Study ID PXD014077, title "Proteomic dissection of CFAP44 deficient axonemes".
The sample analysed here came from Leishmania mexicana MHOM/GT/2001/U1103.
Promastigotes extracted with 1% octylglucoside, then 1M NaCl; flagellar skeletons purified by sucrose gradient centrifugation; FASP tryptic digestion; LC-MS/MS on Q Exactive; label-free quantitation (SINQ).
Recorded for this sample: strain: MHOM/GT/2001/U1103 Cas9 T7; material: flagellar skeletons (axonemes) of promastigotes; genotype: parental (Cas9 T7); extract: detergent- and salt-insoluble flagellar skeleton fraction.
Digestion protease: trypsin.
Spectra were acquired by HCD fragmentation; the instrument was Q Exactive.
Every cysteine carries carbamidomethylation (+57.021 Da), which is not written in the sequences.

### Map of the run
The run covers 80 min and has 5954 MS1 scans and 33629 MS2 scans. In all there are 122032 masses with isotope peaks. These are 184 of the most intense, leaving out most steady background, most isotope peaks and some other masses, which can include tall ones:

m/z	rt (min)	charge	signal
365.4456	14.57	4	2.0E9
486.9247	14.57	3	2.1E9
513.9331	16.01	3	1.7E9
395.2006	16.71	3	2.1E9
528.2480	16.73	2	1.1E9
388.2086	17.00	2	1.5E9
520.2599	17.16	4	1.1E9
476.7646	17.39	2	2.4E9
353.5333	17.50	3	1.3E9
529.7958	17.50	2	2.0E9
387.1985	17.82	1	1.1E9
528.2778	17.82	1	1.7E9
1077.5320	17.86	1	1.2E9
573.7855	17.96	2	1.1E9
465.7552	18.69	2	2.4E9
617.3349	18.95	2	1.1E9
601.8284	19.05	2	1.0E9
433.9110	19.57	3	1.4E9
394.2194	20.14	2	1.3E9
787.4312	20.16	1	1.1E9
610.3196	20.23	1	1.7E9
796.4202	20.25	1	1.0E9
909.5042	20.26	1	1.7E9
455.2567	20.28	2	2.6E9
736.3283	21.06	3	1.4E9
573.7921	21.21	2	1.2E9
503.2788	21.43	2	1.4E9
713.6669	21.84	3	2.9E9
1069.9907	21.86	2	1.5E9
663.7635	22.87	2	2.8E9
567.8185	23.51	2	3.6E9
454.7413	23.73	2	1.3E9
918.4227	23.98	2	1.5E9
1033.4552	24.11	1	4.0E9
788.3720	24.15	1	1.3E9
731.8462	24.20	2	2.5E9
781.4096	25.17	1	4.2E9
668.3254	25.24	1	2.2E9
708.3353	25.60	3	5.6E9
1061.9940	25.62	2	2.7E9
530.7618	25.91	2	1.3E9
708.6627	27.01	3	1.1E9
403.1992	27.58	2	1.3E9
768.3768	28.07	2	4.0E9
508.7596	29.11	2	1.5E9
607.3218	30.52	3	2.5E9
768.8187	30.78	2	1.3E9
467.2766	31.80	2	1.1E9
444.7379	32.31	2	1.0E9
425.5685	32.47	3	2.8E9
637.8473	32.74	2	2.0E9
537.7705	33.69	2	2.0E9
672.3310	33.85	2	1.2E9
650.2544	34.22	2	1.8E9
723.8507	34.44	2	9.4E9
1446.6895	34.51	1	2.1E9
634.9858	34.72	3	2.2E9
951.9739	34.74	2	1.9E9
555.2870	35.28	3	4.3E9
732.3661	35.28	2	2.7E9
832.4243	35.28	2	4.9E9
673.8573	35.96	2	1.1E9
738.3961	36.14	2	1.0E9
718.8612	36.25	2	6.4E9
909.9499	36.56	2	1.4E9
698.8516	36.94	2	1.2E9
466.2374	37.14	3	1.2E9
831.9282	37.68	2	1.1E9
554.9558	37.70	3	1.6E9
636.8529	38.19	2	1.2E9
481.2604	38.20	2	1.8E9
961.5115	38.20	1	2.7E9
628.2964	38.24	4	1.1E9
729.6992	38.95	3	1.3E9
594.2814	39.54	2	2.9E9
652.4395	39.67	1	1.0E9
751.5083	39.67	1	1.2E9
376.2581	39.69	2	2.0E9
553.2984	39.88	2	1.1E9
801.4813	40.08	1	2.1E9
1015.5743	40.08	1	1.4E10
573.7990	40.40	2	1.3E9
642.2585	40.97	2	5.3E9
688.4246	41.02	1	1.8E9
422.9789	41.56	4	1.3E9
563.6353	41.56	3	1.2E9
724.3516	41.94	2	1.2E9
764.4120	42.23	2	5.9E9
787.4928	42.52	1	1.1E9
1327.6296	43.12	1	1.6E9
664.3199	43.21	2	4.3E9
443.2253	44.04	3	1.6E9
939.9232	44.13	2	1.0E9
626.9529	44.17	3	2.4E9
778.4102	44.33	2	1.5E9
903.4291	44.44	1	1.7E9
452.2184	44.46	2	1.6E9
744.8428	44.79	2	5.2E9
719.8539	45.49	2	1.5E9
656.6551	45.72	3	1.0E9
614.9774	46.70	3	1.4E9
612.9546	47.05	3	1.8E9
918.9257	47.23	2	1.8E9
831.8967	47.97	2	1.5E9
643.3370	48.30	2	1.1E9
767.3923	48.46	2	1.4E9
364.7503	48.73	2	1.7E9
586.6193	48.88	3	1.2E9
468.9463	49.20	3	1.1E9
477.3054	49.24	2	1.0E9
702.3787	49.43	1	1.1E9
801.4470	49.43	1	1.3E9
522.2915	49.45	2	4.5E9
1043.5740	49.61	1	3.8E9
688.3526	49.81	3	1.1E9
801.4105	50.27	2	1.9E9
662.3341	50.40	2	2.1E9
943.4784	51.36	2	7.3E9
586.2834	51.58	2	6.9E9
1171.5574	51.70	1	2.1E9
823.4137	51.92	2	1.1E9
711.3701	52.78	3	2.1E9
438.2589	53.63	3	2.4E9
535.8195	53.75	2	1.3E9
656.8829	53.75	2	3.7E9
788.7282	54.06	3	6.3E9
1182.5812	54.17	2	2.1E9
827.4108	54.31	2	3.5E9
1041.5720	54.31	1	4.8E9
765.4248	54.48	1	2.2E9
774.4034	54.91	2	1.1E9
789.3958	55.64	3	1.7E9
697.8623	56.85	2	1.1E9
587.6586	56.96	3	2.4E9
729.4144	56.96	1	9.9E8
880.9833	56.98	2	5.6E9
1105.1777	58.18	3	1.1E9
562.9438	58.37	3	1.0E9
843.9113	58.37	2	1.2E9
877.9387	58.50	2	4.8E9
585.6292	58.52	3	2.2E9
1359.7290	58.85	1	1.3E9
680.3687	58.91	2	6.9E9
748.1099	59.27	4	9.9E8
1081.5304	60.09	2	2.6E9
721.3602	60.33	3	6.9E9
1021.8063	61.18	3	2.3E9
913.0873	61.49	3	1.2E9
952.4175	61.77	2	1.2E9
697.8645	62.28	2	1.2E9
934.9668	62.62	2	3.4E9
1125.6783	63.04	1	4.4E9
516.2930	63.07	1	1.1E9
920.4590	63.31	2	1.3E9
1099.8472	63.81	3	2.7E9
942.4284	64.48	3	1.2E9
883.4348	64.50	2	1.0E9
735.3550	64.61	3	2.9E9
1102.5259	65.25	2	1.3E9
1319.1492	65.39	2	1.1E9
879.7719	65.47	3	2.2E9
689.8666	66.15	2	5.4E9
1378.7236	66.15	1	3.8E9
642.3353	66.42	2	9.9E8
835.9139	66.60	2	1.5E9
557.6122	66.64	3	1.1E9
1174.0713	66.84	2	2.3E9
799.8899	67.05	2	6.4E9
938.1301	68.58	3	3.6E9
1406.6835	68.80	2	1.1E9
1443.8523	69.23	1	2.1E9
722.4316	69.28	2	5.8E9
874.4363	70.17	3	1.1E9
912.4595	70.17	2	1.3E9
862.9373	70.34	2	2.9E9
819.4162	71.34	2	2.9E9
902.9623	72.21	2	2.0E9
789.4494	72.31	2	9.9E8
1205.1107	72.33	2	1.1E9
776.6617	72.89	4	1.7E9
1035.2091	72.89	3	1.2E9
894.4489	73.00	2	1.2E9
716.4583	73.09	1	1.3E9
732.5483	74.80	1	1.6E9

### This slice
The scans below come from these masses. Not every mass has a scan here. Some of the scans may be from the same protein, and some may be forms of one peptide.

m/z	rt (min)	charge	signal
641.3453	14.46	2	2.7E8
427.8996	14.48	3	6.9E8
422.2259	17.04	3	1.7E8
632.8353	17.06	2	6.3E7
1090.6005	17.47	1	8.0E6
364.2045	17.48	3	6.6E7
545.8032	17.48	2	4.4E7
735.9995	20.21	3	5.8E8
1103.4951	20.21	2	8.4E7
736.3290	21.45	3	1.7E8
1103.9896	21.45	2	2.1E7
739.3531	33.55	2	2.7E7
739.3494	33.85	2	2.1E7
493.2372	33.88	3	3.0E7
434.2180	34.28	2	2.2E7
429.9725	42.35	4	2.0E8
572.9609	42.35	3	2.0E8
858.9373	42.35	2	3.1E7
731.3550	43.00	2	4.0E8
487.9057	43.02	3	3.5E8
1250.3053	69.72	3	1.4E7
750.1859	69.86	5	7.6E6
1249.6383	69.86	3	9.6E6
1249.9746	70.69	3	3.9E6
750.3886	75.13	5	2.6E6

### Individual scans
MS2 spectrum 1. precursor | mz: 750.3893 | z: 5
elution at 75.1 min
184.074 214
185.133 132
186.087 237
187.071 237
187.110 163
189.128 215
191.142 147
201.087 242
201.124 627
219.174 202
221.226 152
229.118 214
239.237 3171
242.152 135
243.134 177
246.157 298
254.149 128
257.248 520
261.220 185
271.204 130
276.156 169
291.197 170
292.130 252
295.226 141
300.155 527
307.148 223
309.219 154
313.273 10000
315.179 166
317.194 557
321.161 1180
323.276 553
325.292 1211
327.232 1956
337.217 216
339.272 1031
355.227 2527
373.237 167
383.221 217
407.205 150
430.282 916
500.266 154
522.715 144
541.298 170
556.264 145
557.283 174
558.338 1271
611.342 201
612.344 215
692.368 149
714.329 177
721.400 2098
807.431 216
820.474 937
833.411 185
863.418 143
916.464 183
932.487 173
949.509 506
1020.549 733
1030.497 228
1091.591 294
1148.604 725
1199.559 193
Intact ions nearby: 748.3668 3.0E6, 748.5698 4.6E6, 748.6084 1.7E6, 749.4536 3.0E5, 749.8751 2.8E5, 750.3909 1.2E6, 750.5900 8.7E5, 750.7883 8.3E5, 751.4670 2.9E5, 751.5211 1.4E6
Sequences that fit:
1) LSEQVLHHKDEQDSLALDIEGLQGAAEVYQLAAR at M+1 0.85
2) other 0.15
Source protein: Uncharacterized protein (LMXM_32_2440, E9B483)
Marked peaks: 201.124 b2; 246.157 y2; 300.155 internal ALD; 317.194 y3; 430.282 y4; 557.283 b5; 558.338 y5; 721.400 y6; 807.431 b7; 820.474 y7; 932.487 y8-NH3; 949.509 y8; 1020.549 y9; 1091.591 y10; 1148.604 y11

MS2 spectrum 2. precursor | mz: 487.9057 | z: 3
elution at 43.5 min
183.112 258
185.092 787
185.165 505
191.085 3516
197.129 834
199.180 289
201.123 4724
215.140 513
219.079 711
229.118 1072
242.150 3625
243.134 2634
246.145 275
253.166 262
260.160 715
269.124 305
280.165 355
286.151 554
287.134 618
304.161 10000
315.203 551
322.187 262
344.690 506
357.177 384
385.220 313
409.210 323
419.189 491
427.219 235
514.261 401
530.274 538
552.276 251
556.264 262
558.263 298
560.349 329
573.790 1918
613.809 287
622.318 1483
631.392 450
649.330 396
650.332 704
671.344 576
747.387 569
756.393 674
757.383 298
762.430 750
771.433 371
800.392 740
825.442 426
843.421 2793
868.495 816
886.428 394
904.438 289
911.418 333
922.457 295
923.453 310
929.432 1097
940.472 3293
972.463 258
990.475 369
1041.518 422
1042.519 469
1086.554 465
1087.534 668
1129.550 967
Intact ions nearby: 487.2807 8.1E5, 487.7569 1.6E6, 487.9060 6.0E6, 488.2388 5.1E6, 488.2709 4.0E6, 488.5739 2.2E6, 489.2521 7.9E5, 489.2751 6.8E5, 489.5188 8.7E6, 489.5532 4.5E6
Sequences that fit:
1) SMPSLEELRDER 0.99
Source protein: Uncharacterized protein (LMXM_32_2440, E9B483)
Marked peaks: 183.112 internal SL-H2O; 185.092 internal PS; 191.085 a2; 201.123 internal SL; 215.140 internal LE-CO; 219.079 b2; 243.134 internal LE; 286.151 y2-H2O; 287.134 y2-NH3; 304.161 y2; 344.690 y5²⁺; 385.220 internal LRD; 409.210 y6²⁺; 419.189 y3; 427.219 internal PSLE; 514.261 internal ELRD; 530.274 y8²⁺; 556.264 internal PSLEE; 558.263 y4-NH3; 573.790 y9²⁺; 613.809 y10-NH3²⁺; 622.318 y10²⁺; 671.344 y5-NH3; 800.392 y6-NH3; 929.432 y7-NH3; 1042.519 y8-NH3; 1129.550 y9-NH3

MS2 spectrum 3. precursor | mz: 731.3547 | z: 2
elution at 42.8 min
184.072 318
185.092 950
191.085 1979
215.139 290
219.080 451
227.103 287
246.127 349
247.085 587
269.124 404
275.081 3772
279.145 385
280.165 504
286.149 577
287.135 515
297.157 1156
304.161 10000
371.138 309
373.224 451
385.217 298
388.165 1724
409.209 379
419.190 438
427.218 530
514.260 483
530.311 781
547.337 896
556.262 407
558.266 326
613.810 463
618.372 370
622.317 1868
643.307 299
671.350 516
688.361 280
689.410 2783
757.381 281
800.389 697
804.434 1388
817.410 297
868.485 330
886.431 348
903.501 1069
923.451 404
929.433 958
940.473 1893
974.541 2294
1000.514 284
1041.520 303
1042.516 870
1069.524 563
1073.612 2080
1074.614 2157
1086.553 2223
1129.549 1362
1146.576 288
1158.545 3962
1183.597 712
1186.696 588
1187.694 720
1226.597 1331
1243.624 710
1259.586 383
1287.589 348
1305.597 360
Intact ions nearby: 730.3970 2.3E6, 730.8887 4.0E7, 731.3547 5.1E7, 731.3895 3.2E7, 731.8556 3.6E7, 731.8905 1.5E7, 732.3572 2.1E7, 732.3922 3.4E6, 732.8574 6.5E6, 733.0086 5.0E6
The same neutral mass as scan 2, at another charge. Recurring here: that scan's b2, y2, y3, y6²⁺ and y10²⁺.
Sequences that fit:
1) SMPSLEELRDER 0.99
Source protein: Uncharacterized protein (LMXM_32_2440, E9B483)
Marked peaks: 185.092 internal PS; 191.085 a2; 219.080 b2; 286.149 y2-H2O; 287.135 y2-NH3; 304.161 y2; 385.217 internal LRD; 409.209 y6²⁺; 419.190 y3; 427.218 internal PSLE; 514.260 internal ELRD; 556.262 internal PSLEE; 558.266 y4-NH3; 613.810 y10-NH3²⁺; 622.317 y10²⁺; 671.350 y5-NH3; 800.389 y6-NH3; 817.410 y6; 929.433 y7-NH3; 1041.520 y8-H2O; 1042.516 y8-NH3; 1129.549 y9-NH3; 1146.576 y9; 1158.545 b10; 1226.597 y10-NH3; 1243.624 y10; 1259.586 a11; 1287.589 b11
Looks chimeric with: NCIVAVDAAPFKR, charge 2, m/z 730.89; its peaks: 275.081 b2; 388.165 b3; 547.337 y4; 618.372 y5; 689.410 y6; 804.434 y7; 903.501 y8; 974.541 y9; 1073.612 y10; 1186.696 y11

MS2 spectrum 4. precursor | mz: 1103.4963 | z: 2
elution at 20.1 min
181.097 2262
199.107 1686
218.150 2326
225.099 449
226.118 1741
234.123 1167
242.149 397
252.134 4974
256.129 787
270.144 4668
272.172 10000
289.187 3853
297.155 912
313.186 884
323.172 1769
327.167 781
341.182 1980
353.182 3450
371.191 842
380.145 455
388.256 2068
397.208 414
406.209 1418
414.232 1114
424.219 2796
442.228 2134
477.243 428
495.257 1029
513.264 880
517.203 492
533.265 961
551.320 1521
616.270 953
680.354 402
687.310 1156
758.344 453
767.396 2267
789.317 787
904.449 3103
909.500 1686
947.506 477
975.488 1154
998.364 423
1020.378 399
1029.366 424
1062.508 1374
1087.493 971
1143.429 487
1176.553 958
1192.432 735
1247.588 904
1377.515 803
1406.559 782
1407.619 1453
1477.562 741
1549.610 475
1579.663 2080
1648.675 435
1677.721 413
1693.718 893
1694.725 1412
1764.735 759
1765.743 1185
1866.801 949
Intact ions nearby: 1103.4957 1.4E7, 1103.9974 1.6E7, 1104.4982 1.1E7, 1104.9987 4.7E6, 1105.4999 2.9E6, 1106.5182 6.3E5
Sequences that fit:
1) APTATANGDCANSAHSEYVAAK 0.99
Source protein: Uncharacterized protein (LMXM_32_2440, E9B483)
Marked peaks: 181.097 internal PT-H2O; 199.107 internal PT; 218.150 y2; 225.099 internal HS; 242.149 a3; 252.134 b3-H2O; 270.144 b3; 289.187 y3; 313.186 a4; 323.172 b4-H2O; 341.182 b4; 371.191 internal PTAT; 380.145 internal SEY; 388.256 y4; 414.232 a5; 424.219 b5-H2O; 442.228 b5; 495.257 b6-H2O; 513.264 b6; 517.203 internal HSEY; 551.320 y5; 680.354 y6; 767.396 y7; 904.449 y8; 975.488 y9; 1062.508 y10; 1176.553 y11; 1247.588 y12; 1407.619 y13; 1579.663 y15; 1693.718 y16; 1694.725 y16 13C; 1764.735 y17; 1765.743 y17 13C

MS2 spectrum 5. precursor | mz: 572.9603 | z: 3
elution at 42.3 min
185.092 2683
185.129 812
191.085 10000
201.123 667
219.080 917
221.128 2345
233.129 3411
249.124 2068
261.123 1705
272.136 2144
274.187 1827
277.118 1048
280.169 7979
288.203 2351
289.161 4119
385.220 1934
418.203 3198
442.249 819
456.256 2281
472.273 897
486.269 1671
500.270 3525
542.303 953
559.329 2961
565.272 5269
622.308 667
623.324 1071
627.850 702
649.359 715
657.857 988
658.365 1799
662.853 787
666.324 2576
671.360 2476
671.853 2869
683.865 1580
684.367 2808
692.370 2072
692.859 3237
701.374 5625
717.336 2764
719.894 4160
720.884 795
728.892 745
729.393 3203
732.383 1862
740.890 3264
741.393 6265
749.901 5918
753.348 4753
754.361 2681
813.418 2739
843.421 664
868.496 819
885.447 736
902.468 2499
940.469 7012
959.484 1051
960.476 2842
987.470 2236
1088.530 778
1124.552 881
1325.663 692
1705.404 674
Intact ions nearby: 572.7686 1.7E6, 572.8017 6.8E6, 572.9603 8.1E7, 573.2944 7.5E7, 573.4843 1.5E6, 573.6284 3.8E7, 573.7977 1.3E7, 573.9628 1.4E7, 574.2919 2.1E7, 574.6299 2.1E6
Relative to scan 2, the neutral mass is about 255.16 Da heavier. The peaks in common include scan 2's b2. Moved by the same mass, divided by the ion's charge: scan 2's y2 to 559.329 (y4 here), y5²⁺ to 472.273 (y7²⁺ here), y8²⁺ to 657.857 (y10²⁺ here), y9²⁺ to 701.374 (y11²⁺ here), y10²⁺ to 749.901 (y12²⁺ here).
Sequences that fit:
1) SMPSLEELRDERVR 0.90
Source protein: Uncharacterized protein (LMXM_32_2440, E9B483)
Marked peaks: 191.085 a2; 219.080 b2; 274.187 y2; 280.169 y4²⁺; 385.220 internal LRD; 472.273 y7²⁺; 500.270 y12³⁺; 542.303 y4-NH3; 559.329 y4; 657.857 y10²⁺; 692.370 y11-H2O²⁺; 692.859 y11-NH3²⁺; 701.374 y11²⁺; 740.890 y12-H2O²⁺; 741.393 y12-NH3²⁺; 749.901 y12²⁺

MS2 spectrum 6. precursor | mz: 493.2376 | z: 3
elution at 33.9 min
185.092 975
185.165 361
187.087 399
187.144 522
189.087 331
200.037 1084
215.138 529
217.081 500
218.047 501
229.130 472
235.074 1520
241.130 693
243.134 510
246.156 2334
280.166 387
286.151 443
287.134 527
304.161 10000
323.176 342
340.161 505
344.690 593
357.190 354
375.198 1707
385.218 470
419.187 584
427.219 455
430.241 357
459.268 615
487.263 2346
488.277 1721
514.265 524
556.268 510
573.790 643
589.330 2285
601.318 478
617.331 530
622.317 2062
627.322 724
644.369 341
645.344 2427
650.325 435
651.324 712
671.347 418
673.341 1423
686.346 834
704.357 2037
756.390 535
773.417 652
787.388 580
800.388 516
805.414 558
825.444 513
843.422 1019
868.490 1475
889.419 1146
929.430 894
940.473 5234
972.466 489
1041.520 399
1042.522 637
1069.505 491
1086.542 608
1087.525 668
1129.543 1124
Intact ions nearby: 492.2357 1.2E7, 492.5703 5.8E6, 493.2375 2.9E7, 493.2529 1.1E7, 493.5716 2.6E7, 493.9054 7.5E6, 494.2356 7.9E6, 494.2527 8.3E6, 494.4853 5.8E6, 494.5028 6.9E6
Relative to scan 2, the neutral mass is about 16.00 Da heavier. Shared peaks include scan 2's y2, y3, y5²⁺, y9²⁺ and y10²⁺. Shifted by that mass: scan 2's b2 to 235.074.
Sequences that fit:
1) SM(ox)PSLEELRDER 0.90
Source protein: Uncharacterized protein (LMXM_32_2440, E9B483)
Marked peaks: 235.074 b2; 286.151 y2-H2O; 287.134 y2-NH3; 304.161 y2; 344.690 y5²⁺; 385.218 internal LRD; 419.187 y3; 427.219 internal PSLE; 514.265 internal ELRD; 573.790 y9²⁺; 622.317 y10²⁺; 671.347 y5-NH3; 800.388 y6-NH3; 929.430 y7-NH3; 1042.522 y8-NH3; 1129.543 y9-NH3

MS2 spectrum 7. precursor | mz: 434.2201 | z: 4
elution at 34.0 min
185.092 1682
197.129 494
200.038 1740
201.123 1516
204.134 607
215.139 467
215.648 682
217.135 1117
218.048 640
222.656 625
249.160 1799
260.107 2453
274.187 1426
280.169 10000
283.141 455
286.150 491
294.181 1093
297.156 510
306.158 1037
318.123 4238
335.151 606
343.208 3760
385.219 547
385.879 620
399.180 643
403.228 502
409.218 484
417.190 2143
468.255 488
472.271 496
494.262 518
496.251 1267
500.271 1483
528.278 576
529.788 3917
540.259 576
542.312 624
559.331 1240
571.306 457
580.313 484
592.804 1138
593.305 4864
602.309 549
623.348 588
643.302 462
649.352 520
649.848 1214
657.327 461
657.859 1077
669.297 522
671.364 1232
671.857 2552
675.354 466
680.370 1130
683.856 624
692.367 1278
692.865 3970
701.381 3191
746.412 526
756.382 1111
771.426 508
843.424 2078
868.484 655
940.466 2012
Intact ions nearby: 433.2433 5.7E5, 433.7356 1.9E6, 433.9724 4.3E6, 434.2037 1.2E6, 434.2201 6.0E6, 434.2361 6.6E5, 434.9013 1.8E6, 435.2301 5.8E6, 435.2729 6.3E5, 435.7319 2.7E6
Sequences that fit:
1) SM(ox)PSLEELRDERVR at M+1 0.99
Source protein: Uncharacterized protein (LMXM_32_2440, E9B483)
Marked peaks: 215.648 y3²⁺; 274.187 y2; 280.169 y4²⁺; 385.219 internal LRD; 472.271 y7²⁺; 500.271 y12³⁺; 528.278 y8-NH3²⁺; 559.331 y4; 592.804 y9-NH3²⁺; 593.305 y9-NH3²⁺ 13C; 649.352 y10-NH3²⁺; 649.848 y10-NH3²⁺ 13C; 657.327 y5-NH3; 657.859 y10²⁺; 692.367 y11-H2O²⁺; 692.865 y11-NH3²⁺; 701.381 y11²⁺

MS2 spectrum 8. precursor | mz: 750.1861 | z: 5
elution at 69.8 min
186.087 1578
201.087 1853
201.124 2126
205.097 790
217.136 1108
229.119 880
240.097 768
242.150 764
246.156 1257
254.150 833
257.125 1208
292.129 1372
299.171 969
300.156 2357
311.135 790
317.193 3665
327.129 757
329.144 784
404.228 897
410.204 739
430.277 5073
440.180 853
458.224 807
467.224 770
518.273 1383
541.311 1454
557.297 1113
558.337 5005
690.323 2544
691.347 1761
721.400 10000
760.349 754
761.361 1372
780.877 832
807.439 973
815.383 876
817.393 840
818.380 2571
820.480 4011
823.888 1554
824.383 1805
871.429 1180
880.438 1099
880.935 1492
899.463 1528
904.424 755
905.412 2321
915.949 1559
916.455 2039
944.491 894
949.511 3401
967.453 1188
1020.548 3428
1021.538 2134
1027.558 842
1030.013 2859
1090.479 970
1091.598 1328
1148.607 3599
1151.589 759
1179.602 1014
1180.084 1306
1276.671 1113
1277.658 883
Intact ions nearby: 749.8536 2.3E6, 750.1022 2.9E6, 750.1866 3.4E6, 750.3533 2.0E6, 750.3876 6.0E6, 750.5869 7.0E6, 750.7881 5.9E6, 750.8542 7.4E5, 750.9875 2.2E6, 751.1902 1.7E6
Sequences that fit:
1) LSEQVLHHKDEQDSLALDIEGLQGAAEVYQLAAR 0.99
Source protein: Uncharacterized protein (LMXM_32_2440, E9B483)
Marked peaks: 186.087 internal QG; 201.087 internal AE; 201.124 b2; 229.119 internal LD; 242.150 internal LQ; 246.156 y2; 257.125 internal QGA; 292.129 internal YQ; 299.171 internal GLQ; 300.156 internal ALD; 317.193 y3; 329.144 internal GAAE; 404.228 b7²⁺; 430.277 y4; 458.224 b4; 541.311 y5-NH3; 557.297 b5; 558.337 y5; 721.400 y6; 807.439 b7; 815.383 b14-NH3²⁺; 820.480 y7; 823.888 b14²⁺; 824.383 b14²⁺ 13C; 871.429 b15-H2O²⁺; 880.438 b15²⁺; 880.935 b15²⁺ 13C; 915.949 b16²⁺; 916.455 b16²⁺ 13C; 944.491 b8; 949.511 y8; 1020.548 y9; 1030.013 b18²⁺; 1091.598 y10; 1148.607 y11; 1179.602 b21²⁺; 1276.671 y12

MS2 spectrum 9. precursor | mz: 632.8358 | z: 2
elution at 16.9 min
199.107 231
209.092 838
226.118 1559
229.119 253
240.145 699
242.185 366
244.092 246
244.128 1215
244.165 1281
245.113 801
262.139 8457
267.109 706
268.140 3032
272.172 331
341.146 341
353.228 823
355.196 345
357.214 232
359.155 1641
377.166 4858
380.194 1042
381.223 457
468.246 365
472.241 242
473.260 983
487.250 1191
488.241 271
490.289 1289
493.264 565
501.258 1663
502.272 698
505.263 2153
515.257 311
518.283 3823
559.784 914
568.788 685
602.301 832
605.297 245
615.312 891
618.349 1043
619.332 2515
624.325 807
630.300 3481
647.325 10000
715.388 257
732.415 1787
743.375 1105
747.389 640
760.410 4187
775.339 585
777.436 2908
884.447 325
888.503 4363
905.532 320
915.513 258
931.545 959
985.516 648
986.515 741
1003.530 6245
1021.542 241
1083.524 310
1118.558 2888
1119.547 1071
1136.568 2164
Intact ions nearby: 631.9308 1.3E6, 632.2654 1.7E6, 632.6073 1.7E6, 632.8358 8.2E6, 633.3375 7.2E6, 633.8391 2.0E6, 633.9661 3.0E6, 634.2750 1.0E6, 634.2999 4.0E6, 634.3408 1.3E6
Sequences that fit:
1) (pyro)-QRLHEIKDDK 0.99
Source protein: Uncharacterized protein (LMXM_32_2440, E9B483)
Marked peaks: 240.145 a2; 242.185 internal IK; 244.128 y2-H2O; 245.113 y2-NH3; 262.139 y2; 267.109 internal HE; 268.140 b2; 353.228 a3; 357.214 internal IKD; 359.155 y3-H2O; 377.166 y3; 380.194 internal LHE; 381.223 b3; 472.241 internal IKDD; 487.250 y4-H2O; 490.289 a4; 493.264 b8-H2O²⁺; 501.258 b4-NH3; 502.272 b8²⁺; 505.263 y4; 518.283 b4; 559.784 b9²⁺; 618.349 y5; 619.332 a5; 624.325 p-NH3²⁺; 630.300 b5-NH3; 647.325 b5; 732.415 a6; 747.389 y6; 760.410 b6; 884.447 y7; 888.503 b7; 985.516 b8-H2O; 986.515 b8-H2O 13C; 1003.530 b8; 1118.558 b9

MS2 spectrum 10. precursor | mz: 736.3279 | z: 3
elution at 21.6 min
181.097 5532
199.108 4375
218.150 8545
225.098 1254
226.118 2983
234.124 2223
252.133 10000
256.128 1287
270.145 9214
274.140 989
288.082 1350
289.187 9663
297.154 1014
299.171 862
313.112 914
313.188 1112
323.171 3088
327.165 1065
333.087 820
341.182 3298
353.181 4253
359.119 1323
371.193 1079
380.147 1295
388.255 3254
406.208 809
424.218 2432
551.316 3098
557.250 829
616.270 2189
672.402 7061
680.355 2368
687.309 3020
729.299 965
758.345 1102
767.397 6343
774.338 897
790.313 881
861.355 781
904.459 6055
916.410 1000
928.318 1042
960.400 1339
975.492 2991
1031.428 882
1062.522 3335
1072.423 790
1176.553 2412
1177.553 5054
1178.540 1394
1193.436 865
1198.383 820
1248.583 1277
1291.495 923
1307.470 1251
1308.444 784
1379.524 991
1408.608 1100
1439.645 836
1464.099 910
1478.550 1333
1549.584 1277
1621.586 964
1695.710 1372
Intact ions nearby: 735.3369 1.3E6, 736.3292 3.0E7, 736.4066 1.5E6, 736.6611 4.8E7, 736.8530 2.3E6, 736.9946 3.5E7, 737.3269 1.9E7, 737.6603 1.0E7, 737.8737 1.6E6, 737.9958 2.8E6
Relative to scan 4, this peptide measures about 0.98 Da heavier. Shared peaks include that scan's y3, y4, y5, y6, y7, y8, y9 and y10. Shifted by that mass: that scan's y11 to 1177.553, y12 to 1248.583, y13 to 1408.608.
Sequences that fit:
1) APTATANGDCAN(deam)SAHSEYVAAK 0.90
2) APTATAN(deam)GDCANSAHSEYVAAK 0.05
Source protein: Uncharacterized protein (LMXM_32_2440, E9B483)
Marked peaks, assuming the first: 181.097 internal PT-H2O; 199.108 internal PT; 218.150 y2; 225.098 internal HS; 252.133 b3-H2O; 256.128 internal TAT-H2O; 270.145 b3; 274.140 internal TAT; 289.187 y3; 313.188 a4; 323.171 b4-H2O; 333.087 internal GDC; 341.182 b4; 371.193 internal PTAT; 380.147 internal SEY; 388.255 y4; 424.218 b5-H2O; 551.316 y5; 680.355 y6; 767.397 y7; 904.459 y8; 960.400 y19-H2O²⁺; 975.492 y9; 1062.522 y10; 1177.553 y11; 1248.583 y12; 1408.608 y13

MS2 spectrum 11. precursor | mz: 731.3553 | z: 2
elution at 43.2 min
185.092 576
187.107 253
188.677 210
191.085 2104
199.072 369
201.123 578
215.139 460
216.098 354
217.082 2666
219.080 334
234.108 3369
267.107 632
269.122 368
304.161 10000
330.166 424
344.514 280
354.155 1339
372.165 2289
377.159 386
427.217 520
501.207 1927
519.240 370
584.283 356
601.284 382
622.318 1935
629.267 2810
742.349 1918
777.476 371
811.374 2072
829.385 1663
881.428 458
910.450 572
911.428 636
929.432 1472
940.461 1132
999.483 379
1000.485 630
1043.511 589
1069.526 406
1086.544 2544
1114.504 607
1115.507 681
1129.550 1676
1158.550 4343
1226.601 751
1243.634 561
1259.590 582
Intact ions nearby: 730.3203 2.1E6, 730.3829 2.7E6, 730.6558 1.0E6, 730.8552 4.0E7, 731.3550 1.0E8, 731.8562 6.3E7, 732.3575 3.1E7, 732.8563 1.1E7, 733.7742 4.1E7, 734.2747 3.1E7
Same neutral mass as scan 2, at another charge and at about the same time. Recurring here: that scan's b2, y2 and y10²⁺.
Sequences that fit:
1) SMPSLEELRDER 0.90
Source protein: Uncharacterized protein (LMXM_32_2440, E9B483)
Marked peaks: 185.092 internal PS; 191.085 a2; 201.123 internal SL; 219.080 b2; 304.161 y2; 330.166 internal SLE; 427.217 internal PSLE; 622.318 y10²⁺; 929.432 y7-NH3; 1043.511 b9; 1129.550 y9-NH3; 1158.550 b10; 1226.601 y10-NH3; 1243.634 y10

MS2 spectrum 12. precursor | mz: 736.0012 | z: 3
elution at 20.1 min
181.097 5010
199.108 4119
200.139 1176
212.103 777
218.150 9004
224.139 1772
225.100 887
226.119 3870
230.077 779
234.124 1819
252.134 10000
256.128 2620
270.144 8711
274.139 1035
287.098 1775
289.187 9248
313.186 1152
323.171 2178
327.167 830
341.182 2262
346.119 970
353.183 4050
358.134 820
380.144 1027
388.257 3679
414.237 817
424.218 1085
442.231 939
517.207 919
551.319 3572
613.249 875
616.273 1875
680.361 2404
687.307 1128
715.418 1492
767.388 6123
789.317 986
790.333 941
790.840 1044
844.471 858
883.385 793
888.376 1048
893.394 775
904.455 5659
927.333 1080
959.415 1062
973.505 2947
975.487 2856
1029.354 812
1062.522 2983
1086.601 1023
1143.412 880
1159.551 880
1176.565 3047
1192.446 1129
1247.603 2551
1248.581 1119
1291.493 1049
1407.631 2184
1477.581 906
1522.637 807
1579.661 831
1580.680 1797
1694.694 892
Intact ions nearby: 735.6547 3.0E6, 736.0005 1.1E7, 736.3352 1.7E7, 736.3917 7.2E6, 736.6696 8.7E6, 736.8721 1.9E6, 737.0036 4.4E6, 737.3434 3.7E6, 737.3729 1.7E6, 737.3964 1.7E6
The same neutral mass as scan 4, at another charge and at about the same time. Recurring here: that scan's y6, y7, y8, y9, y10, y11, y12 and y13.
Sequences that fit:
1) APTATANGDCANSAHSEYVAAK 0.99
Source protein: Uncharacterized protein (LMXM_32_2440, E9B483)
Marked peaks: 181.097 internal PT-H2O; 199.108 internal PT; 200.139 y2-H2O; 218.150 y2; 225.100 internal HS; 252.134 b3-H2O; 256.128 internal TAT-H2O; 270.144 b3; 274.139 internal TAT; 287.098 internal NGD; 289.187 y3; 313.186 a4; 323.171 b4-H2O; 341.182 b4; 346.119 internal CAN; 358.134 internal ANGD; 380.144 internal SEY; 388.257 y4; 414.237 a5; 424.218 b5-H2O; 442.231 b5; 517.207 internal HSEY; 551.319 y5; 680.361 y6; 767.388 y7; 904.455 y8; 959.415 b19²⁺; 975.487 y9; 1062.522 y10; 1176.565 y11; 1247.603 y12; 1407.631 y13

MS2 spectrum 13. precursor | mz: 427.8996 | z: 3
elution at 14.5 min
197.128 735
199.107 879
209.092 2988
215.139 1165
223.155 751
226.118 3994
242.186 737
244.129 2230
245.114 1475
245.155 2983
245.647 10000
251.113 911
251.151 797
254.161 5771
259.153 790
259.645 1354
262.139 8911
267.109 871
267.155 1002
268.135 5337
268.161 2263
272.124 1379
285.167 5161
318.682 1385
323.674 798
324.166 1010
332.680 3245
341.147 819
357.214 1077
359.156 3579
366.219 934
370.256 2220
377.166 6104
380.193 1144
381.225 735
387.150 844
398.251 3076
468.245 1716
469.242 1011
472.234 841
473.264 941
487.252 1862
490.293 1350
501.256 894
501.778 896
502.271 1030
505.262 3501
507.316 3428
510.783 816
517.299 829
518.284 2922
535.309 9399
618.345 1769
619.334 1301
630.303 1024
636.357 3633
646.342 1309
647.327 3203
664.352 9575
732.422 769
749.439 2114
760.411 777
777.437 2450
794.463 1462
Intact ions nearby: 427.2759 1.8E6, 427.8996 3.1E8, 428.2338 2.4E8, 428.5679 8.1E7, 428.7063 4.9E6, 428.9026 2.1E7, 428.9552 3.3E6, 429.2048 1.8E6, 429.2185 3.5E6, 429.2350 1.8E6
Relative to scan 9, the neutral mass is about 17.02 Da heavier. Recurring here: that scan's y2, y3, y4 and y5. Shifted by that mass: scan 9's b2 to 285.167, b3 to 398.251, b4 to 535.309, b5 to 664.352, b6 to 777.437.
Sequences that fit:
1) QRLHEIKDDK 0.90
Source protein: Uncharacterized protein (LMXM_32_2440, E9B483)
Marked peaks: 223.155 internal LH-CO; 242.186 internal IK; 244.129 y2-H2O; 245.114 y2-NH3; 251.151 internal LH; 259.153 b4-H2O²⁺; 259.645 b4-NH3²⁺; 262.139 y2; 267.109 internal HE; 267.155 b2-H2O; 268.161 b4²⁺; 285.167 b2; 323.674 b5-H2O²⁺; 324.166 b5-NH3²⁺; 332.680 b5²⁺; 357.214 internal IKD; 359.156 y3-H2O; 370.256 a3; 377.166 y3; 380.193 internal LHE; 381.225 b3-NH3; 398.251 b3; 487.252 y4-H2O; 501.778 b8-H2O²⁺; 502.271 b8-NH3²⁺; 505.262 y4; 507.316 a4; 510.783 b8²⁺; 517.299 b4-H2O; 518.284 b4-NH3; 535.309 b4; 618.345 y5; 636.357 a5; 646.342 b5-H2O; 647.327 b5-NH3; 664.352 b5; 749.439 a6; 760.411 b6-NH3; 777.437 b6

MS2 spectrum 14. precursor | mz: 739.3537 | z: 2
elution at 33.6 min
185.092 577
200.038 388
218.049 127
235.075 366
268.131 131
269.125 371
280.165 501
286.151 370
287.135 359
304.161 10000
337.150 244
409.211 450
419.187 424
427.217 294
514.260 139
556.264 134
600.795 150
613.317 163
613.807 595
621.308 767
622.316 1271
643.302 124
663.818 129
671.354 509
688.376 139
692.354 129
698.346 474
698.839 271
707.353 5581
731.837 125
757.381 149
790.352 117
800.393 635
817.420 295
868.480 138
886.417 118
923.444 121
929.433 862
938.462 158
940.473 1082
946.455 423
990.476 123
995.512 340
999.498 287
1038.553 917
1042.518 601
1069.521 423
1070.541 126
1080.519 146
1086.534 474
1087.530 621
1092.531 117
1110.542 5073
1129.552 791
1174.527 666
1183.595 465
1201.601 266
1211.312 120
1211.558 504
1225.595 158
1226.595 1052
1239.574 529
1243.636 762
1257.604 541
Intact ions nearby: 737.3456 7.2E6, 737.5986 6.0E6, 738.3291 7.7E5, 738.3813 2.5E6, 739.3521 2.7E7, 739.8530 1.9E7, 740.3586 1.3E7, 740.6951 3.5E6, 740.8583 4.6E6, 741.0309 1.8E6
The same neutral mass as scan 6, at another charge and at about the same time. The peaks in common include scan 6's b2, y2, y3 and y10²⁺.
Sequences that fit:
1) SM(ox)PSLEELRDER 0.99
Source protein: Uncharacterized protein (LMXM_32_2440, E9B483)
Marked peaks: 185.092 internal PS; 235.075 b2; 268.131 b3-CH4SO; 286.151 y2-H2O; 287.135 y2-NH3; 304.161 y2; 409.211 y6²⁺; 419.187 y3; 427.217 internal PSLE; 514.260 internal ELRD; 556.264 internal PSLEE; 613.317 y10-H2O²⁺; 613.807 y10-NH3²⁺; 622.316 y10²⁺; 671.354 y5-NH3; 688.376 y5; 707.353 p-CH4SO²⁺; 800.393 y6-NH3; 817.420 y6; 929.433 y7-NH3; 946.455 y7; 995.512 b9-CH4SO; 1042.518 y8-NH3; 1110.542 b10-CH4SO; 1129.552 y9-NH3; 1174.527 b10; 1225.595 y10-H2O; 1226.595 y10-NH3; 1243.636 y10

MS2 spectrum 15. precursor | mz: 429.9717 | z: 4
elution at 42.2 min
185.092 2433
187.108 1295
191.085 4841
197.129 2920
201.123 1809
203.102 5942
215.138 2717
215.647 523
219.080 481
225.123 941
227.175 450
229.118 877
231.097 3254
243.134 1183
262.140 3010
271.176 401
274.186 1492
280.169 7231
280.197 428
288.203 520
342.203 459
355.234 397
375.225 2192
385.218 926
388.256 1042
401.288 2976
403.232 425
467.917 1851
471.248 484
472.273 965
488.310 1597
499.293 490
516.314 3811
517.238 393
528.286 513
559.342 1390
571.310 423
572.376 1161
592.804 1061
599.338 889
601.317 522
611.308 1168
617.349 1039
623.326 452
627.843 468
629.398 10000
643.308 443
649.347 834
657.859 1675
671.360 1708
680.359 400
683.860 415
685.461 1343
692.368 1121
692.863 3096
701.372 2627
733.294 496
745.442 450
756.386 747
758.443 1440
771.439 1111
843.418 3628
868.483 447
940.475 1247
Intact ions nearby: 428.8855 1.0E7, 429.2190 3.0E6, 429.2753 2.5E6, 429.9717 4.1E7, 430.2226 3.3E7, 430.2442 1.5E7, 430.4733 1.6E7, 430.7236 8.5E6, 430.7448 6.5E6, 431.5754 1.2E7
The same neutral mass as scan 5, at another charge and at about the same time. Recurring here: scan 5's b2, y2, y4²⁺, y7²⁺, y10²⁺ and y11²⁺.
Sequences that fit:
1) SMPSLEELRDERVR 0.99
Source protein: Uncharacterized protein (LMXM_32_2440, E9B483)
Marked peaks: 191.085 a2; 215.647 y3²⁺; 219.080 b2; 274.186 y2; 280.169 y4²⁺; 385.218 internal LRD; 467.917 y11³⁺; 472.273 y7²⁺; 528.286 y8-NH3²⁺; 592.804 y9-NH3²⁺; 601.317 y9²⁺; 649.347 y10-NH3²⁺; 657.859 y10²⁺; 692.368 y11-H2O²⁺; 692.863 y11-NH3²⁺; 701.372 y11²⁺
Looks chimeric with: TELDIIR, charge 2, m/z 430.25; its peaks: 231.097 b2; 288.203 y2; 401.288 y3; 516.314 y4; 629.398 y5; 758.443 y6

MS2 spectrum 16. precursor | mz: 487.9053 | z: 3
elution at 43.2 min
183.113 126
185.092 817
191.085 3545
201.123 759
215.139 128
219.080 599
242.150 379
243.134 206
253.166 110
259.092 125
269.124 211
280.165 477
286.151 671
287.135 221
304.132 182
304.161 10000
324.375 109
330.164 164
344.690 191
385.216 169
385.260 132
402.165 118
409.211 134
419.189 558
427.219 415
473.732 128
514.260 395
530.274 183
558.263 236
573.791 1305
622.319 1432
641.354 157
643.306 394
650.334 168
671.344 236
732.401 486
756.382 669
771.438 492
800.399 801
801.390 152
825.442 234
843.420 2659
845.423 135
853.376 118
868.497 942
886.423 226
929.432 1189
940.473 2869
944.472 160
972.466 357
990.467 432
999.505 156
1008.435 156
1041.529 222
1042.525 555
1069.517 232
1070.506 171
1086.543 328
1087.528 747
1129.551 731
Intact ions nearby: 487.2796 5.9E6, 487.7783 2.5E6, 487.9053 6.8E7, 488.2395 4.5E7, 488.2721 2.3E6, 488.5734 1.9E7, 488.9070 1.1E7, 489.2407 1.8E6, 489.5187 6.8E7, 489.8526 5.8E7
Same neutral mass as scan 3, in a different charge state and at about the same time. The peaks in common include scan 3's b2, y2, y3, y6²⁺ and y10²⁺.
Sequences that fit:
1) SMPSLEELRDER 0.99
Source protein: Uncharacterized protein (LMXM_32_2440, E9B483)
Marked peaks: 183.113 internal SL-H2O; 185.092 internal PS; 191.085 a2; 201.123 internal SL; 215.139 internal LE-CO; 219.080 b2; 243.134 internal LE; 259.092 internal EE; 286.151 y2-H2O; 287.135 y2-NH3; 304.161 y2; 330.164 internal SLE; 344.690 y5²⁺; 385.216 internal LRD; 402.165 y3-NH3; 409.211 y6²⁺; 419.189 y3; 427.219 internal PSLE; 473.732 y7²⁺; 514.260 internal ELRD; 530.274 y8²⁺; 558.263 y4-NH3; 573.791 y9²⁺; 622.319 y10²⁺; 671.344 y5-NH3; 929.432 y7-NH3; 1041.529 y8-H2O; 1042.525 y8-NH3; 1129.551 y9-NH3

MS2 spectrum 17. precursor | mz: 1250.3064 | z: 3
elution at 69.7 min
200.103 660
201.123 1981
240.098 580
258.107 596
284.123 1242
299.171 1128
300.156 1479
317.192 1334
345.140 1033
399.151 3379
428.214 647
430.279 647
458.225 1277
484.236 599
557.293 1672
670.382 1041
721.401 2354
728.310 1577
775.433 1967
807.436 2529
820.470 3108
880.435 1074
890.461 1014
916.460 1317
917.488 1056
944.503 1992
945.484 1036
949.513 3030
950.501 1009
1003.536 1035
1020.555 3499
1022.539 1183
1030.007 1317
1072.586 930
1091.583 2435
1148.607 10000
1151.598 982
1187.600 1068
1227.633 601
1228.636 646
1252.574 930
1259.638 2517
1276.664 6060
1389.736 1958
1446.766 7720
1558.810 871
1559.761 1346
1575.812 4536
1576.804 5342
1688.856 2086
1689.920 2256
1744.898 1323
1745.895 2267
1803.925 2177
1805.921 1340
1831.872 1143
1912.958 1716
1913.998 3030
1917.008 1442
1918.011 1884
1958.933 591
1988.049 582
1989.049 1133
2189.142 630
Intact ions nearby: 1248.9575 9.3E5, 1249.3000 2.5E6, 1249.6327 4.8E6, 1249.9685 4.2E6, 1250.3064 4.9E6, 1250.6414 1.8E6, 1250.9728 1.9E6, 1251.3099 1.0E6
Sequences that fit:
1) LSEQVLHHKDEQDSLALDIEGLQGAAEVYQLAAR at M+2 0.99
Source protein: Uncharacterized protein (LMXM_32_2440, E9B483)
Marked peaks: 200.103 internal GAA; 201.123 b2; 240.098 internal EQ-H2O; 258.107 internal EQ; 299.171 internal GLQ; 300.156 internal ALD; 317.192 y3; 345.140 internal SEQ; 428.214 internal EGLQ; 430.279 y4; 458.225 b4; 557.293 b5; 670.382 b6; 721.401 y6; 807.436 b7; 820.470 y7; 880.435 b15²⁺; 944.503 b8; 949.513 y8; 950.501 y18-NH3²⁺; 1020.555 y9; 1030.007 b18²⁺; 1072.586 b9; 1091.583 y10; 1148.607 y11; 1259.638 y12-NH3; 1276.664 y12; 1389.736 y13; 1446.766 y14; 1559.761 b13; 1575.812 y15; 1576.804 y15 13C; 1803.925 y17; 1917.008 y18; 1918.011 y18 13C; 1988.049 y19; 1989.049 y19 13C

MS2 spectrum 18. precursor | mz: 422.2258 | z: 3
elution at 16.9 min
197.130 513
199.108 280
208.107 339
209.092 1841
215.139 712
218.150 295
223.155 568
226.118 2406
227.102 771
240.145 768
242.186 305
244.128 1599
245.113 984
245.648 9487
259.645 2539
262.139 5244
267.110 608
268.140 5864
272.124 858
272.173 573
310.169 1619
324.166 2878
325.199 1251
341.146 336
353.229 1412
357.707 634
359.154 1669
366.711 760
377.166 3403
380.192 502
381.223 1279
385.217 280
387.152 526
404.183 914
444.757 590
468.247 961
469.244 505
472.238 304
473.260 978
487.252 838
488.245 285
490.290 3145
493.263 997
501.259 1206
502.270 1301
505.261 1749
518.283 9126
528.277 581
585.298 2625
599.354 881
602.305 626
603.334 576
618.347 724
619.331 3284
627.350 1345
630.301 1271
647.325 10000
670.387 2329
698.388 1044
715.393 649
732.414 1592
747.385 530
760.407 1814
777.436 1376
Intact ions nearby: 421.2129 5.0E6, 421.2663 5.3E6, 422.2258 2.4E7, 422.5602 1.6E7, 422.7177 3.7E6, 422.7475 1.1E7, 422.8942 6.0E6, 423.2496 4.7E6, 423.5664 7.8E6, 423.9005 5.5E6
Same neutral mass as scan 9, at another charge and at about the same time. The peaks in common include that scan's b5, b6, b8²⁺, y2, y3, y4, y5 and y6.
Sequences that fit:
1) (pyro)-QRLHEIKDDK 0.99
Source protein: Uncharacterized protein (LMXM_32_2440, E9B483)
Marked peaks: 240.145 a2; 242.186 internal IK; 244.128 y2-H2O; 245.113 y2-NH3; 259.645 b4²⁺; 262.139 y2; 267.110 internal HE; 268.140 b2; 324.166 b5²⁺; 353.229 a3; 359.154 y3-H2O; 377.166 y3; 380.192 internal LHE; 381.223 b3; 385.217 y9³⁺; 444.757 b7²⁺; 472.238 internal IKDD; 487.252 y4-H2O; 490.290 a4; 493.263 b8-H2O²⁺; 501.259 b4-NH3; 502.270 b8²⁺; 505.261 y4; 518.283 b4; 618.347 y5; 619.331 a5; 630.301 b5-NH3; 647.325 b5; 732.414 a6; 747.385 y6; 760.407 b6

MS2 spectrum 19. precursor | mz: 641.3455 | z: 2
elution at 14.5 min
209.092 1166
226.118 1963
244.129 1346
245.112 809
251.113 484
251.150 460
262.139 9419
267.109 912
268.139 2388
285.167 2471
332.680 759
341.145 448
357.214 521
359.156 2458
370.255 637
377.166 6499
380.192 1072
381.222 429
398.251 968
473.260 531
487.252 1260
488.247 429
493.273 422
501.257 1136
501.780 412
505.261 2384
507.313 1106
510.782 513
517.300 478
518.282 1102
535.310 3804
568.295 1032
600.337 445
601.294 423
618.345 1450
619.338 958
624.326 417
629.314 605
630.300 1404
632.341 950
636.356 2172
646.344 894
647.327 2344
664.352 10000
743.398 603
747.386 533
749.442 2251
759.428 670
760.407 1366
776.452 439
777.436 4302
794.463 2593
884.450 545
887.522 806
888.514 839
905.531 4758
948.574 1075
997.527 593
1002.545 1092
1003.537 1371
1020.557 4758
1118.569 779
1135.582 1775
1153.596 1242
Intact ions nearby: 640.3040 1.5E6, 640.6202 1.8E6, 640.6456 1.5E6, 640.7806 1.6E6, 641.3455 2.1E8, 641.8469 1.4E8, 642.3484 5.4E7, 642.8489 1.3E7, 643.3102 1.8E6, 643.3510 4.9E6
The same neutral mass as scan 13, in a different charge state and at about the same time. The peaks in common include scan 13's b5, b5²⁺, b6, b8²⁺, y2, y3, y4 and y5.
Sequences that fit:
1) QRLHEIKDDK 0.90
Source protein: Uncharacterized protein (LMXM_32_2440, E9B483)
Marked peaks: 244.129 y2-H2O; 245.112 y2-NH3; 251.150 internal LH; 262.139 y2; 267.109 internal HE; 268.139 b2-NH3; 285.167 b2; 332.680 b5²⁺; 357.214 internal IKD; 359.156 y3-H2O; 370.255 a3; 377.166 y3; 380.192 internal LHE; 381.222 b3-NH3; 398.251 b3; 487.252 y4-H2O; 493.273 internal LHEI; 501.780 b8-H2O²⁺; 505.261 y4; 507.313 a4; 510.782 b8²⁺; 517.300 b4-H2O; 518.282 b4-NH3; 535.310 b4; 568.295 b9²⁺; 600.337 y5-H2O; 618.345 y5; 632.341 p-H2O²⁺; 636.356 a5; 646.344 b5-H2O; 647.327 b5-NH3; 664.352 b5; 747.386 y6; 749.442 a6; 759.428 b6-H2O; 760.407 b6-NH3; 777.436 b6; 884.450 y7; 887.522 b7-H2O; 905.531 b7; 997.527 y8; 1002.545 b8-H2O; 1003.537 b8-NH3; 1020.557 b8; 1135.582 b9

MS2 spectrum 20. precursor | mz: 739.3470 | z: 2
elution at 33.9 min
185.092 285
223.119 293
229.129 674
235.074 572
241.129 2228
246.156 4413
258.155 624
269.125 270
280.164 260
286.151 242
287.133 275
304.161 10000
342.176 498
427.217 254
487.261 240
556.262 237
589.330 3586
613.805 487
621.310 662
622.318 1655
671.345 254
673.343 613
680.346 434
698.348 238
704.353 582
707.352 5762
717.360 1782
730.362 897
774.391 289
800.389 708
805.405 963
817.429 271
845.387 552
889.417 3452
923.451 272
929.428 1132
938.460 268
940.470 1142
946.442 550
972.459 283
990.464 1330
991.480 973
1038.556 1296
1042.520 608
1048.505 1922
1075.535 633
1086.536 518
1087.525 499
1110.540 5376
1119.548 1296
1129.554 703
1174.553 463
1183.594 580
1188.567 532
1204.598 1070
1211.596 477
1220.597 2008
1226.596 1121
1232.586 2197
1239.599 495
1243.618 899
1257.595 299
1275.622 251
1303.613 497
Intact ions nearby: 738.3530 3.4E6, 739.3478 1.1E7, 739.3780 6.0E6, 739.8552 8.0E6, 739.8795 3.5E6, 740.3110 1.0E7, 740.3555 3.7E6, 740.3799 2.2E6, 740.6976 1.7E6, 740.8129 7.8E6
The same neutral mass as scan 6, in a different charge state and at about the same time. Recurring here: that scan's b2, y2 and y10²⁺.
Sequences that fit:
1) SM(ox)PSLEELRDER 0.90
Source protein: Uncharacterized protein (LMXM_32_2440, E9B483)
Marked peaks: 235.074 b2; 286.151 y2-H2O; 287.133 y2-NH3; 304.161 y2; 427.217 internal PSLE; 556.262 internal PSLEE; 613.805 y10-NH3²⁺; 622.318 y10²⁺; 671.345 y5-NH3; 707.352 p-CH4SO²⁺; 800.389 y6-NH3; 817.429 y6; 929.428 y7-NH3; 946.442 y7; 1042.520 y8-NH3; 1110.540 b10-CH4SO; 1129.554 y9-NH3; 1174.553 b10; 1226.596 y10-NH3; 1243.618 y10
Looks chimeric with: TRTAGWTDTIEAR, charge 2, m/z 739.38; its peaks: 246.156 y2; 258.155 b2; 487.261 b5; 589.330 y5; 673.343 b6; 704.353 y6; 774.391 b7; 805.405 y7; 889.417 b8; 990.464 b9; 991.480 y8; 1048.505 y9; 1119.548 y10; 1220.597 y11; 1232.586 b11

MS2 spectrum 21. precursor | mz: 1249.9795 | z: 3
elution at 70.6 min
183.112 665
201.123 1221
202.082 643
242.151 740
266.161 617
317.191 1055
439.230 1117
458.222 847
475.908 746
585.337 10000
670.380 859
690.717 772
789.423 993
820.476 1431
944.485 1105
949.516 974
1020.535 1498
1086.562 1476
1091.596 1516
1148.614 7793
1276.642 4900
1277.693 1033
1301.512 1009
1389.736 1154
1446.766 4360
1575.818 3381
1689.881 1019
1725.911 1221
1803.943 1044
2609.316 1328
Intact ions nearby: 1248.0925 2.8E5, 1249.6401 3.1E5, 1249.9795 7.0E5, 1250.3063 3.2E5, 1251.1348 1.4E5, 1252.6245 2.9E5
Sequences that fit:
1) LSEQVLHHKDEQDSLALDIEGLQGAAEVYQLAAR at M+1 0.90
Source protein: Uncharacterized protein (LMXM_32_2440, E9B483)
Marked peaks: 183.112 b2-H2O; 201.123 b2; 242.151 internal LQ; 266.161 internal HK; 317.191 y3; 458.222 b4; 670.380 b6; 789.423 b7-H2O; 820.476 y7; 944.485 b8; 949.516 y8; 1020.535 y9; 1086.562 b19²⁺; 1091.596 y10; 1148.614 y11; 1276.642 y12; 1389.736 y13; 1446.766 y14; 1575.818 y15; 1803.943 y17

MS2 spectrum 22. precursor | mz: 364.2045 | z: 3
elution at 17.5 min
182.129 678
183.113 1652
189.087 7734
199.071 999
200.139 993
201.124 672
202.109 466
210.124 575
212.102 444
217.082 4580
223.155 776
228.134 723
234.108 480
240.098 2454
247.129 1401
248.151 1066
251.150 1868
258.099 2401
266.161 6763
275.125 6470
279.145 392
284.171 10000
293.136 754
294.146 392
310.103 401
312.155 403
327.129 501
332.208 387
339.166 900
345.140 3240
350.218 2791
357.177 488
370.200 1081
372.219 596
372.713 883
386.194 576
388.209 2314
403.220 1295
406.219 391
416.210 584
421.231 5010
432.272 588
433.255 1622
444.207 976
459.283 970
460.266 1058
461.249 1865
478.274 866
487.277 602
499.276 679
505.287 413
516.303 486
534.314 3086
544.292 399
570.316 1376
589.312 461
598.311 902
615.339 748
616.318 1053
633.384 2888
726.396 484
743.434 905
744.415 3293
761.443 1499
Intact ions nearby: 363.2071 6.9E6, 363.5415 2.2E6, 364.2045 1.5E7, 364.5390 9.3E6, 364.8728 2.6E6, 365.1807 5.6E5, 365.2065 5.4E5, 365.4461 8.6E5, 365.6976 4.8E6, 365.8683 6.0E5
Sequences that fit:
1) LSEQVLHHK 0.99
Source protein: Uncharacterized protein (LMXM_32_2440, E9B483)
Marked peaks: 183.113 b2-H2O; 201.124 b2; 266.161 y2-H2O; 284.171 y2; 312.155 b3-H2O; 327.129 internal SEQ-H2O; 339.166 internal EQV-H2O; 345.140 internal SEQ; 350.218 internal VLH; 357.177 internal EQV; 372.713 y6-NH3²⁺; 388.209 internal LHH; 403.220 y3-H2O; 421.231 y3; 444.207 internal SEQV; 478.274 internal QVLH; 487.277 internal VLHH; 516.303 y4-H2O; 534.314 y4; 633.384 y5; 744.415 y6-NH3; 761.443 y6

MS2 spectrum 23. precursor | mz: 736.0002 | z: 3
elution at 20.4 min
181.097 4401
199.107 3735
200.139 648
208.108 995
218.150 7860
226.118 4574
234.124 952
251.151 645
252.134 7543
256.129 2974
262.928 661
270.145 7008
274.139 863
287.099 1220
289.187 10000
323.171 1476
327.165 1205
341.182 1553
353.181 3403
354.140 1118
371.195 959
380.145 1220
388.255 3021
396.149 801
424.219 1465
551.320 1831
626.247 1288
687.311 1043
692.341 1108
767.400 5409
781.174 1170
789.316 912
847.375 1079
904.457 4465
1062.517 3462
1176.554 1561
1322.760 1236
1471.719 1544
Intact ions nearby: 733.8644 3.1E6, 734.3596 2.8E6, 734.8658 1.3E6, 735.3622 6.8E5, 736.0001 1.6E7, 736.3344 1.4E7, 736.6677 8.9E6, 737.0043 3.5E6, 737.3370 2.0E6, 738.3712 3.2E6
The same neutral mass as scan 4, in a different charge state and at about the same time. Shared peaks include that scan's y2, y3, y4, y5, y7, y8, y10 and y11.
Sequences that fit:
1) APTATANGDCANSAHSEYVAAK 0.99
Source protein: Uncharacterized protein (LMXM_32_2440, E9B483)
Marked peaks: 181.097 internal PT-H2O; 199.107 internal PT; 200.139 y2-H2O; 218.150 y2; 252.134 b3-H2O; 256.129 internal TAT-H2O; 270.145 b3; 274.139 internal TAT; 287.099 internal NGD; 289.187 y3; 323.171 b4-H2O; 341.182 b4; 354.140 internal HSE; 371.195 internal PTAT; 380.145 internal SEY; 388.255 y4; 424.219 b5-H2O; 551.320 y5; 767.400 y7; 847.375 y16²⁺; 904.457 y8; 1062.517 y10; 1176.554 y11

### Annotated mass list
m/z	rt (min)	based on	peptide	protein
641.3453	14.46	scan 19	QRLHEIKDDK	Uncharacterized protein (E9B483)
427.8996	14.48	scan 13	QRLHEIKDDK	Uncharacterized protein (E9B483)
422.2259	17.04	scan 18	(pyro)-QRLHEIKDDK	Uncharacterized protein (E9B483)
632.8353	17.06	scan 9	(pyro)-QRLHEIKDDK	Uncharacterized protein (E9B483)
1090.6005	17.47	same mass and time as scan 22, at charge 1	LSEQVLHHK	Uncharacterized protein (E9B483)
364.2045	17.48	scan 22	LSEQVLHHK	Uncharacterized protein (E9B483)
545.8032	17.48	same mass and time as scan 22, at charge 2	LSEQVLHHK	Uncharacterized protein (E9B483)
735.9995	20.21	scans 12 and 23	APTATANGDCANSAHSEYVAAK	Uncharacterized protein (E9B483)
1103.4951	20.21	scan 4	APTATANGDCANSAHSEYVAAK	Uncharacterized protein (E9B483)
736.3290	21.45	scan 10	APTATANGDCAN(deam)SAHSEYVAAK (site uncertain)	Uncharacterized protein (E9B483)
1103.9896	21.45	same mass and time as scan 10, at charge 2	APTATANGDCAN(deam)SAHSEYVAAK (site uncertain)	Uncharacterized protein (E9B483)
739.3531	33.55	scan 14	SM(ox)PSLEELRDER	Uncharacterized protein (E9B483)
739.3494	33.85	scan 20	SM(ox)PSLEELRDER	Uncharacterized protein (E9B483)
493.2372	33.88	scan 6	SM(ox)PSLEELRDER	Uncharacterized protein (E9B483)
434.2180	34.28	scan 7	SM(ox)PSLEELRDERVR at M+1	Uncharacterized protein (E9B483)
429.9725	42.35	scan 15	SMPSLEELRDERVR	Uncharacterized protein (E9B483)
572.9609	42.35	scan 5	SMPSLEELRDERVR	Uncharacterized protein (E9B483)
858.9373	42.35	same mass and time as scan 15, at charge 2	SMPSLEELRDERVR	Uncharacterized protein (E9B483)
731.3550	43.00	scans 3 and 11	SMPSLEELRDER	Uncharacterized protein (E9B483)
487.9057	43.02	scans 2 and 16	SMPSLEELRDER	Uncharacterized protein (E9B483)
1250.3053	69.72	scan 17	LSEQVLHHKDEQDSLALDIEGLQGAAEVYQLAAR at M+2	Uncharacterized protein (E9B483)
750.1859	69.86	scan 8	LSEQVLHHKDEQDSLALDIEGLQGAAEVYQLAAR	Uncharacterized protein (E9B483)
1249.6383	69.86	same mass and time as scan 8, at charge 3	LSEQVLHHKDEQDSLALDIEGLQGAAEVYQLAAR	Uncharacterized protein (E9B483)
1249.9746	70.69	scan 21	LSEQVLHHKDEQDSLALDIEGLQGAAEVYQLAAR at M+1	Uncharacterized protein (E9B483)
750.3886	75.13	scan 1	LSEQVLHHKDEQDSLALDIEGLQGAAEVYQLAAR at M+1	Uncharacterized protein (E9B483)

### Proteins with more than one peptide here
- Scans 1, 2, 3, 4, 5, 6, 7, 8, 9, 10, 11, 12, 13, 14, 15, 16, 17, 18, 19, 20, 21, 22 and 23: 6 peptides of Uncharacterized protein (LMXM_32_2440, E9B483). These scans cover residues 62-83, 95-104 and 110-157 of its 502 residues.